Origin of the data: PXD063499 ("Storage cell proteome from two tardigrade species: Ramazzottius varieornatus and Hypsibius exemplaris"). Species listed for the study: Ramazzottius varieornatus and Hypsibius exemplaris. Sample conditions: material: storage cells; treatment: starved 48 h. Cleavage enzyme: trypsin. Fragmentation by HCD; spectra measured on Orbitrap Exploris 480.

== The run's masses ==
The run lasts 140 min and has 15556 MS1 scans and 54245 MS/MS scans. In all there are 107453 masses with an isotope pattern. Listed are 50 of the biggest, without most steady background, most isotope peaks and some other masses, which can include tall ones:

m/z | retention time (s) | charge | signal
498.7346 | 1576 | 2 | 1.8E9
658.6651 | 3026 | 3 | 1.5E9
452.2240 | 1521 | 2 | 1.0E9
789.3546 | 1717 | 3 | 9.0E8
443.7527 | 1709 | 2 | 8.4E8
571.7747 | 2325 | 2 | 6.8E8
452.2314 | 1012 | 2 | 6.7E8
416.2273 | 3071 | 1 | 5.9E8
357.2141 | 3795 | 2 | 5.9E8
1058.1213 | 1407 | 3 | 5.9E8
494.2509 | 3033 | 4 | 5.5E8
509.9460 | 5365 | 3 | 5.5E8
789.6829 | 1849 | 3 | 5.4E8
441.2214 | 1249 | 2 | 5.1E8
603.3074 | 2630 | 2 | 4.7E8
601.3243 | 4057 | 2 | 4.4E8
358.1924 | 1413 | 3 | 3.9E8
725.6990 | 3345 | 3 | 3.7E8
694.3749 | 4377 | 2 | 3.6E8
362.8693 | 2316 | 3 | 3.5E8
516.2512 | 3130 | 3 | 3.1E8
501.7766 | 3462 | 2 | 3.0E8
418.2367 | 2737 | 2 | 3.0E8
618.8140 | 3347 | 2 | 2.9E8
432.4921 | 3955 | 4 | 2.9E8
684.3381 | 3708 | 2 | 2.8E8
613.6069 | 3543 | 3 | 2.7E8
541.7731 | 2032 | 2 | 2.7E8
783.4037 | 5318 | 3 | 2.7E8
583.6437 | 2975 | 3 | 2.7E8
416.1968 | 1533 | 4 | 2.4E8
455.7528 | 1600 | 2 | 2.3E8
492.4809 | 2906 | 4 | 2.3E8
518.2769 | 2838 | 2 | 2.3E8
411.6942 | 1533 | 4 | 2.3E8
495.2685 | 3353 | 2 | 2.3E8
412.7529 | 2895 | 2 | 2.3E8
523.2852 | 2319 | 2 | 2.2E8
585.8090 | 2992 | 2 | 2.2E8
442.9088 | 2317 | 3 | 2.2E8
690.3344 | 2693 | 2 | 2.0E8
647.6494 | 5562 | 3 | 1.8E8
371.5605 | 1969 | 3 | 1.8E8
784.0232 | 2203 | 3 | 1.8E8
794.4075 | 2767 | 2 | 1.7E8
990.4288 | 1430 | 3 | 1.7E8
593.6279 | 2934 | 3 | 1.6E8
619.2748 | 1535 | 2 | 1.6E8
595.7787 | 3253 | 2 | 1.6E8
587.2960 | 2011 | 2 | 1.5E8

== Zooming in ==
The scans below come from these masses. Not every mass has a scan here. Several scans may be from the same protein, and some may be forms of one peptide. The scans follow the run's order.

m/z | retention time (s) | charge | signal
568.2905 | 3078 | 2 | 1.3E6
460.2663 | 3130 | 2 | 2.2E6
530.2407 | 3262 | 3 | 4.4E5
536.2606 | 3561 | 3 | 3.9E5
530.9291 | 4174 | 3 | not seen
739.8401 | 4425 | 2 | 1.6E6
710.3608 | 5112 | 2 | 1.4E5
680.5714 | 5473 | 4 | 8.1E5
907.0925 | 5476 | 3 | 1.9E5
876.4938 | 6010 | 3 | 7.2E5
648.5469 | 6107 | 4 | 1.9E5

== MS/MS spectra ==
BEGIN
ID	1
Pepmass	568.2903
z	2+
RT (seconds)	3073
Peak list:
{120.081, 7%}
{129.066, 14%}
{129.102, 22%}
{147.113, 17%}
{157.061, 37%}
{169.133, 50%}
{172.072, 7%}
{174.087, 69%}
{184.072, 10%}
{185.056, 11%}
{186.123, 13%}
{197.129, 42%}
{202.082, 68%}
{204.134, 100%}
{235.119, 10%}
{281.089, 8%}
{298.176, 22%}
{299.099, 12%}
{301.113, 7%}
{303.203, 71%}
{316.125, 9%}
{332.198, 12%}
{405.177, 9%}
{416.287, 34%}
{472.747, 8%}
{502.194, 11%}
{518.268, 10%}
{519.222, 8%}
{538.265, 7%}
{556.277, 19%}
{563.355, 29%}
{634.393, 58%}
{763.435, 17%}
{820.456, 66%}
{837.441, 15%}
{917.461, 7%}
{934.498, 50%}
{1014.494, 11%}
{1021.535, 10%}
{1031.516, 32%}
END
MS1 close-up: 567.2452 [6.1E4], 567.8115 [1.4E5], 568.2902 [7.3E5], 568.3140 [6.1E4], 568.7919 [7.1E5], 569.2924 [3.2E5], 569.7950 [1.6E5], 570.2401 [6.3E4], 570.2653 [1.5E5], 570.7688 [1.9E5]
Peak assignments:
y1+: 147.11
y2+: 204.13
y3+: 303.20
y4+: 416.29
y5+: 563.36
y6+: 634.39
y7+: 763.44
y8+: 820.46
y9+: 934.50
y10+: 1021.54
b2+: 202.08
b3+: 316.13
b5+: 502.19
y1-H2O+: 129.10
y2-H2O+: 186.12
b2-H2O+: 184.07
b2-NH3+: 185.06
b3-NH3+: 299.10
a2+: 174.09
internal NG: 172.07
internal NGE: 301.11
internal AFI: 332.20
internal GEAF: 405.18
imm(F): 120.08
Top hit: NSNGEAFIVGK
Posterior probability: 99%
Other possibilities: none in contention
Protein: glutathione transferase (RvY_10056-1, A0A1D1VJA0)

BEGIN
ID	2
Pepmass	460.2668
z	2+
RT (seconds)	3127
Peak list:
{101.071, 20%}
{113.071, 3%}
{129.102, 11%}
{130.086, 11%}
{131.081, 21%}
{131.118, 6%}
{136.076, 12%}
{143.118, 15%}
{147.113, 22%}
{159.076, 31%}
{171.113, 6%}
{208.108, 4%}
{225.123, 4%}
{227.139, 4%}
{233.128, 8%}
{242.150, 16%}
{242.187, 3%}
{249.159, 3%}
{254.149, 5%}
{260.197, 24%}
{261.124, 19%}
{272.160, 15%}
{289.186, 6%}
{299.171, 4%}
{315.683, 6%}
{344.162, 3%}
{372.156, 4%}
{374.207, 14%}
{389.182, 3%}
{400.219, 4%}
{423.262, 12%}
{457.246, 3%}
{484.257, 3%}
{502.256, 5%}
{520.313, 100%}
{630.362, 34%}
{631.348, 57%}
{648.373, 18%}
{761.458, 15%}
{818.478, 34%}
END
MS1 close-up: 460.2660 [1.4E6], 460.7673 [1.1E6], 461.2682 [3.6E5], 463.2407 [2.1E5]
Peak assignments:
y1+: 147.11
y2+: 260.20
y3+: 423.26
y4+: 520.31
y5+: 648.37
y6+: 761.46
y7+: 818.48
b2+: 159.08
b3+: 272.16
b4+: 400.22
y1-H2O+: 129.10
y1-NH3+: 130.09
y2-H2O+: 242.19
y5-NH3+: 631.35
b3-H2O+: 254.15
a2+: 131.08
internal GI-CO: 143.12
internal GI: 171.11
internal PY-CO: 233.13
internal IQ: 242.15
internal PY: 261.12
internal GIQ: 299.17
internal PYL: 374.21
internal QPY: 389.18
imm(Q): 101.07
imm(Y): 136.08
Top hit: TGIQPYLK
Posterior probability: 99%
Other possibilities: none in contention
Protein: glutathione transferase (RvY_10056-1, A0A1D1VJA0)

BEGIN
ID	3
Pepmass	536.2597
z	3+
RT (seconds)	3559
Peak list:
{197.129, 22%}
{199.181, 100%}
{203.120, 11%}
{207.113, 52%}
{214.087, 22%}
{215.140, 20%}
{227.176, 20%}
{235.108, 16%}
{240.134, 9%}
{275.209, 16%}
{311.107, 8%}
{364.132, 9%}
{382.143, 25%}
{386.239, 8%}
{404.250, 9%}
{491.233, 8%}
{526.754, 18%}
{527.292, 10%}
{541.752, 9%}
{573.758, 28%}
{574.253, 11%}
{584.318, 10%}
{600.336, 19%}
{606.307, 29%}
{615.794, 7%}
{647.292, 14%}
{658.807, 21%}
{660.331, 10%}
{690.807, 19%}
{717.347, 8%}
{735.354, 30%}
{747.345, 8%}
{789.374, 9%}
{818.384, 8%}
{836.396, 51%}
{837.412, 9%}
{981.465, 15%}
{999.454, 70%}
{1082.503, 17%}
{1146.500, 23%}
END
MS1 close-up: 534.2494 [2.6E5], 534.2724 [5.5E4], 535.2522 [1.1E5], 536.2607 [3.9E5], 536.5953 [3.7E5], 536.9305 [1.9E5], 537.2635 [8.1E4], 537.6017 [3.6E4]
Peak assignments:
y2+: 275.21
y3+: 404.25
y5+: 606.31
y6+: 735.35
y7+: 836.40
y8+: 999.45
y9+: 1146.50
y9++: 573.76
y10++: 647.29
y11++: 690.81
y12++: 747.35
b2+: 227.18
y3-H2O+: 386.24
y6-H2O+: 717.35
y7-H2O+: 818.38
y8-H2O+: 981.47
y8-H2O++: 491.23
y9-CH4SO+: 1082.50
y9-CH4SO++: 541.75
y11-CH4SO++: 658.81
a2+: 199.18
internal SF-CO: 207.11
internal SF: 235.11
internal M(ox)Y: 311.11
internal SFM(ox)-H2O: 364.13
internal SFM(ox): 382.14
Top hit: LLSFM(ox)YTESDEKK
Posterior probability: 99%
Other possibilities: none in contention
Protein: glutathione transferase (RvY_10056-1, A0A1D1VJA0)

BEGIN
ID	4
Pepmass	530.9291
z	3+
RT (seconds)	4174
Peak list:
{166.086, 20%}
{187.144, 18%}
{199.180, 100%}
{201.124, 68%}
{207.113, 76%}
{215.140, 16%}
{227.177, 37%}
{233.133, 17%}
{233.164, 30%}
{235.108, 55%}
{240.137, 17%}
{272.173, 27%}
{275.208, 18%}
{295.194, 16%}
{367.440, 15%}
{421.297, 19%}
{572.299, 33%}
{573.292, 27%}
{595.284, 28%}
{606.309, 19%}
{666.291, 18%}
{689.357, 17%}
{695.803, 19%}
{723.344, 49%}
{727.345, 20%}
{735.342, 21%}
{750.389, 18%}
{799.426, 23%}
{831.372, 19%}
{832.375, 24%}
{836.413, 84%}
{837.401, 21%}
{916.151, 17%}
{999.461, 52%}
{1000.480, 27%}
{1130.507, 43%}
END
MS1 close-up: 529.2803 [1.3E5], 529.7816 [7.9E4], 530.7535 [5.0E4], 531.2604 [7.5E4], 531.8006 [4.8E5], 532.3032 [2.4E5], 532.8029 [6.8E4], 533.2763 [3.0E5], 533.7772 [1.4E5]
Relative to scan 3, this peptide measures about 15.99 Da lighter. Shared peaks include scan 3's b2+, y2+, y5+, y6+, y7+ and y8+. Shifted by that mass: that scan's y9+ to 1130.51.
Peak assignments:
y2+: 275.21
y5+: 606.31
y6+: 735.34
y7+: 836.41
y8+: 999.46
y9+: 1130.51
b2+: 227.18
a2+: 199.18
Top hit: LLSFMYTESDEKK
Posterior probability: 99%
Other possibilities: none in contention
Protein: glutathione transferase (RvY_10056-1, A0A1D1VJA0)

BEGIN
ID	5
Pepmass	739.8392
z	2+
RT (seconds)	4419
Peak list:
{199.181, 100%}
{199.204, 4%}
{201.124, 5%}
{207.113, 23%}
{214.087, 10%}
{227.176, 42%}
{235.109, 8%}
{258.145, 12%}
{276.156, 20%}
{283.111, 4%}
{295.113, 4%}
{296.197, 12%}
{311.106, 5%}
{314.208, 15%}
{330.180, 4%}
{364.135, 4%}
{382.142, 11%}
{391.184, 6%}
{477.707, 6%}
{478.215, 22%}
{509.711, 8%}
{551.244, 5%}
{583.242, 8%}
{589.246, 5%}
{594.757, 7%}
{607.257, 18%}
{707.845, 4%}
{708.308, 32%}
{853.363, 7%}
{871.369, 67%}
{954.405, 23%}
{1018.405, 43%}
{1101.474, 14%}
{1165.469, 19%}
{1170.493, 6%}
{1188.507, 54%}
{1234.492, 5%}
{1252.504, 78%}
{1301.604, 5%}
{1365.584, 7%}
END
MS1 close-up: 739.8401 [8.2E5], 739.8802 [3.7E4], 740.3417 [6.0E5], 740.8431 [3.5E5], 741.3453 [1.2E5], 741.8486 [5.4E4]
Against scan 3, the neutral mass is about 128.09 Da lighter. Shared peaks include scan 3's b2+. Moved by the same mass: scan 3's y3+ to 276.16 (y2+ here), y5+ to 478.22 (y4+ here), y6+ to 607.26 (y5+ here), y7+ to 708.31 (y6+ here), y8+ to 871.37 (y7+ here).
Peak assignments:
y2+: 276.16
y3+: 391.18
y4+: 478.22
y5+: 607.26
y6+: 708.31
y7+: 871.37
y8+: 1018.41
y8++: 509.71
y9+: 1165.47
y9++: 583.24
y10+: 1252.50
y11+: 1365.58
b2+: 227.18
b3+: 314.21
y2-H2O+: 258.15
y5-H2O+: 589.25
y7-H2O+: 853.36
y8-CH4SO+: 954.41
y8-CH4SO++: 477.71
y9-CH4SO+: 1101.47
y9-CH4SO++: 551.24
y10-CH4SO+: 1188.51
y10-H2O+: 1234.49
b3-H2O+: 296.20
a2+: 199.18
p-CH4SO++: 707.85
internal LS: 201.12
internal SF-CO: 207.11
internal SF: 235.11
internal M(ox)Y-CO: 283.11
internal FM(ox): 295.11
internal M(ox)Y: 311.11
internal SFM(ox)-H2O: 364.14
internal SFM(ox): 382.14
Top hit: LLSFM(ox)YTESDEK
Posterior probability: 99%
Other possibilities: none in contention
Protein: glutathione transferase (RvY_10056-1, A0A1D1VJA0)

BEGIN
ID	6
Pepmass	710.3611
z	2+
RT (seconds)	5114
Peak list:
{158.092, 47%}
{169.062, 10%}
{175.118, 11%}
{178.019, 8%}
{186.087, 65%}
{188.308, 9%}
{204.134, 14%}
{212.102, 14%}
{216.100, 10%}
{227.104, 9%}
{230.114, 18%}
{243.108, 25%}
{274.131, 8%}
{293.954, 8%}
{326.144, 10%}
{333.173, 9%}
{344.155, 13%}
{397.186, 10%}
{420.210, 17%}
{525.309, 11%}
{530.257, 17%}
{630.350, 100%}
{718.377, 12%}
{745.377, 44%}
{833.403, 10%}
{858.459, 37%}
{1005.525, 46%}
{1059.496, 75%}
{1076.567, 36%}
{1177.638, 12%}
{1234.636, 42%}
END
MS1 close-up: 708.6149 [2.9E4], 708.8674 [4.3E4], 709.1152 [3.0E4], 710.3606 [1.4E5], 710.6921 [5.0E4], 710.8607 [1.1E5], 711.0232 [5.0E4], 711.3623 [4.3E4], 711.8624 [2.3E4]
Peak assignments:
y2+: 204.13
y3+: 333.17
y4+: 420.21
y6+: 630.35
y7+: 745.38
y8+: 858.46
y9+: 1005.53
y10+: 1076.57
y12+: 1234.64
b2+: 186.09
b3+: 243.11
b4+: 344.16
b2-NH3+: 169.06
b4-H2O+: 326.14
b5-H2O+: 397.19
a2+: 158.09
internal AGT-H2O: 212.10
internal AGT: 230.11
Top hit: NAGTAFLDPLSEGK
Posterior probability: 99%
Other possibilities: none in contention
Protein: Dehydrogenase/reductase SDR family member 11 (RvY_16884-1, A0A1D1W024)

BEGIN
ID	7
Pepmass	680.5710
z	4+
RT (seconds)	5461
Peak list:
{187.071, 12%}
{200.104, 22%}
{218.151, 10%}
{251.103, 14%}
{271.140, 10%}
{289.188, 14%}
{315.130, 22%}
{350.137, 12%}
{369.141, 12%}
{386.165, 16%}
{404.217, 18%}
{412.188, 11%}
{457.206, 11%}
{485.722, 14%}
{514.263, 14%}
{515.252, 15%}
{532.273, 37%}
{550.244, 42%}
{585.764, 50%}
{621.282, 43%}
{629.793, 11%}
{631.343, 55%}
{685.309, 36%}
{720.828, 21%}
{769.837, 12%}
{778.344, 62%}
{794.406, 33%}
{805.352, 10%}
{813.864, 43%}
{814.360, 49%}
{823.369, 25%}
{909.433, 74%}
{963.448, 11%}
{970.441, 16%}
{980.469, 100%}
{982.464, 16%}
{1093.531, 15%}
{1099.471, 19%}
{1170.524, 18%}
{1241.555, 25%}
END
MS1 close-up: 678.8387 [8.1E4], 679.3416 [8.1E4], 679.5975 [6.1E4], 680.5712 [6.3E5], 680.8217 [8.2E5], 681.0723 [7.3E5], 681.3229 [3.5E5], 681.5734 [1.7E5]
Peak assignments:
y2+: 218.15
y3+: 289.19
y4+: 404.22
y5+: 532.27
y6+: 631.34
y7+: 794.41
y8+: 909.43
y9+: 980.47
b9+: 823.37
b9++: 412.19
b10+: 970.44
b10++: 485.72
b11+: 1099.47
b11++: 550.24
b12+: 1170.52
b12++: 585.76
b13+: 1241.56
b13++: 621.28
b14++: 685.31
b14+++: 457.21
b15++: 720.83
b16++: 778.34
b17++: 813.86
b20++: 963.45
y5-H2O+: 514.26
y5-NH3+: 515.25
b9-H2O+: 805.35
b16-NH3++: 769.84
internal AD: 187.07
internal AQ: 200.10
internal AAQ: 271.14
internal QAD: 315.13
internal ADY: 350.14
internal AQAD: 386.17
b17++ M+1: 814.36
Top hit: KHGAAGADDFEAAQADAIADYVQDAAK
Posterior probability: 99%
Other possibilities: none in contention
Protein: glutathione transferase (RvY_10056-1, A0A1D1VJA0)

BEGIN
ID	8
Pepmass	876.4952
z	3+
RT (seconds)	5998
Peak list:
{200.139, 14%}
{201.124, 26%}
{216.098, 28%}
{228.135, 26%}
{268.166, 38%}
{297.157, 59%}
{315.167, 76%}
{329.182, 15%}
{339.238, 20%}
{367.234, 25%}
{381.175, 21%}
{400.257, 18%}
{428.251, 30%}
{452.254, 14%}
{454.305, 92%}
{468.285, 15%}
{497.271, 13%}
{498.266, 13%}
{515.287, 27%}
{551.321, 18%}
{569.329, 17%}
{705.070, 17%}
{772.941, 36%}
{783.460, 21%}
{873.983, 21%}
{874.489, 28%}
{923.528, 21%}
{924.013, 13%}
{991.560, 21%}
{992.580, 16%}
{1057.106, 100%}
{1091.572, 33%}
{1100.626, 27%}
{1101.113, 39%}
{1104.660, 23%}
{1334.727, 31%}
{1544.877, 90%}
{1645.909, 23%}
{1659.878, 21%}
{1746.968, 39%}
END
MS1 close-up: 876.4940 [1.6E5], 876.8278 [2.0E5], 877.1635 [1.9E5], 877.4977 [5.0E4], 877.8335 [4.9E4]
Peak assignments:
y4+: 454.31
y7+: 783.46
y9+: 991.56
y10+: 1104.66
y12+: 1334.73
y14+: 1544.88
y14++: 772.94
y15+: 1645.91
y16+: 1746.97
y16++: 873.98
y17++: 923.53
y20++: 1057.11
y21++: 1100.63
b2+: 201.12
b3+: 315.17
b4+: 428.25
b5+: 515.29
y3-H2O+: 339.24
b3-H2O+: 297.16
b5-H2O+: 497.27
a4+: 400.26
internal NL-CO: 200.14
internal TN: 216.10
internal NL: 228.14
internal PGL: 268.17
internal TNL: 329.18
internal PGLV: 367.23
internal PGLVT: 468.29
internal PGLVTT: 569.33
y16++ M+1: 874.49
Top hit: VTNLSPGLVTTPITELHADTLPPIK
Posterior probability: 99%
Other possibilities: none in contention
Protein: Dehydrogenase/reductase SDR family member 11 (RvY_16884-1, A0A1D1W024)

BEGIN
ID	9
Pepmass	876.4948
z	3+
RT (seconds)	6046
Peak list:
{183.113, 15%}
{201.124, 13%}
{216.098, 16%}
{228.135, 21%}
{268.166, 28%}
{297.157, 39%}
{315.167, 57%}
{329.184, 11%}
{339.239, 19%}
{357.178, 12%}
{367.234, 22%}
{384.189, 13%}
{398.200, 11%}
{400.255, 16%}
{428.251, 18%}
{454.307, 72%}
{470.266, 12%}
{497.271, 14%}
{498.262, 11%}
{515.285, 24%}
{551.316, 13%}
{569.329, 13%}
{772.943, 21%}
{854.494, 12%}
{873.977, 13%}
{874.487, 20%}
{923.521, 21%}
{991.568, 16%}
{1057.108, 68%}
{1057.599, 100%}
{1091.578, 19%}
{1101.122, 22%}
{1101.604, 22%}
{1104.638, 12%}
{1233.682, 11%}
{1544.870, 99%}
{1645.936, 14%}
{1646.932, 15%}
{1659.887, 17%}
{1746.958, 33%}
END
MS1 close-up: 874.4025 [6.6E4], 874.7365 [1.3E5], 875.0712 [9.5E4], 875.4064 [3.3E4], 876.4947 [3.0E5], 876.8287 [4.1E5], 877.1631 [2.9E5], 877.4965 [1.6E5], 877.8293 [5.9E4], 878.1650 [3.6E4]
The same precursor as scan 8. Recurring here: scan 8's y10+, y14+, y14++, y15+, y16+, y16++, y17++ and y20++.
Peak assignments:
y4+: 454.31
y8+: 854.49
y9+: 991.57
y10+: 1104.64
y11+: 1233.68
y14+: 1544.87
y14++: 772.94
y15+: 1645.94
y16+: 1746.96
y16++: 873.98
y17++: 923.52
y20++: 1057.11
b2+: 201.12
b3+: 315.17
b4+: 428.25
b5+: 515.29
y3-H2O+: 339.24
b2-H2O+: 183.11
b3-H2O+: 297.16
b5-H2O+: 497.27
b5-NH3+: 498.26
a4+: 400.26
internal TN: 216.10
internal NL: 228.14
internal PGL: 268.17
internal TNL: 329.18
internal PGLV: 367.23
internal PGLVTT: 569.33
y15+ M+1: 1646.93
Top hit: VTNLSPGLVTTPITELHADTLPPIK
Posterior probability: 99%
Other possibilities: none in contention
Protein: Dehydrogenase/reductase SDR family member 11 (RvY_16884-1, A0A1D1W024)

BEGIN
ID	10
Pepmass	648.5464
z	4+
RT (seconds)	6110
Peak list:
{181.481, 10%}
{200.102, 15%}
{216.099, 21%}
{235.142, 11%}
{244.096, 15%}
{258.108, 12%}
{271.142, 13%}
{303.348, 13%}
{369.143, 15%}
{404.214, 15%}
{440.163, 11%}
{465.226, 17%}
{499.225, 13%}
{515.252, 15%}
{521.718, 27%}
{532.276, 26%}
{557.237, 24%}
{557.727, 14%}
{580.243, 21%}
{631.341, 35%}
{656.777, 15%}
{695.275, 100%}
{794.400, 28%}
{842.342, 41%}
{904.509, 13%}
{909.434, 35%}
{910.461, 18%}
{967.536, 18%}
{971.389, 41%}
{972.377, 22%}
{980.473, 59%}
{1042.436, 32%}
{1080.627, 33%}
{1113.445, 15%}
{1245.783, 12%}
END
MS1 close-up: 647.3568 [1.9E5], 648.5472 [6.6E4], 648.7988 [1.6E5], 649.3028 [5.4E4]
Compared with scan 7, the neutral mass is about 128.10 Da lighter. Shared peaks include that scan's y4+, y5+, y6+, y7+, y8+ and y9+. Shifted by that mass, divided by the ion's charge: that scan's b9+ to 695.28 (b8+ here), b10+ to 842.34 (b9+ here), b11+ to 971.39 (b10+ here), b12+ to 1042.44 (b11+ here), b12++ to 521.72 (b11++ here).
Peak assignments:
y4+: 404.21
y5+: 532.28
y6+: 631.34
y7+: 794.40
y8+: 909.43
y9+: 980.47
b6+: 465.23
b7+: 580.24
b8+: 695.28
b9+: 842.34
b10+: 971.39
b11+: 1042.44
b11++: 521.72
b12+: 1113.45
b12++: 557.24
b14++: 656.78
y5-NH3+: 515.25
internal AQ: 200.10
internal QD-CO: 216.10
internal QD: 244.10
internal ADA: 258.11
internal AAQ: 271.14
Top hit: HGAAGADDFEAAQADAIADYVQDAAK
Posterior probability: 99%
Other possibilities: none in contention
Protein: glutathione transferase (RvY_10056-1, A0A1D1VJA0)

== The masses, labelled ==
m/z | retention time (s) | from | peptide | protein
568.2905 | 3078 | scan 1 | NSNGEAFIVGK | glutathione transferase (A0A1D1VJA0)
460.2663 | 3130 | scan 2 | TGIQPYLK | glutathione transferase (A0A1D1VJA0)
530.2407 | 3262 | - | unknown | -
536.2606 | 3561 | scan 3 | LLSFM(ox)YTESDEKK | glutathione transferase (A0A1D1VJA0)
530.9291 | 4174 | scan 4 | LLSFMYTESDEKK | glutathione transferase (A0A1D1VJA0)
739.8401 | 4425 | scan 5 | LLSFM(ox)YTESDEK | glutathione transferase (A0A1D1VJA0)
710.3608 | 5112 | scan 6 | NAGTAFLDPLSEGK | Dehydrogenase/reductase SDR family member 11 (A0A1D1W024)
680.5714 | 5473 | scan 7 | KHGAAGADDFEAAQADAIADYVQDAAK | glutathione transferase (A0A1D1VJA0)
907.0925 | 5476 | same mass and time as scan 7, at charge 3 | KHGAAGADDFEAAQADAIADYVQDAAK | glutathione transferase (A0A1D1VJA0)
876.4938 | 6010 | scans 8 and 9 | VTNLSPGLVTTPITELHADTLPPIK | Dehydrogenase/reductase SDR family member 11 (A0A1D1W024)
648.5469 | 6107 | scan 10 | HGAAGADDFEAAQADAIADYVQDAAK | glutathione transferase (A0A1D1VJA0)

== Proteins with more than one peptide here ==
- Scans 1, 2, 3, 4, 5, 7 and 10: 6 peptides of glutathione transferase (RvY_10056-1, A0A1D1VJA0). These scans cover residues 88-127, 138-145 and 154-164 of its 219 residues.
- Scans 6, 8 and 9: 2 peptides of Dehydrogenase/reductase SDR family member 11 (RvY_16884-1, A0A1D1W024). These scans cover residues 90-103 and 186-210 of its 245 residues.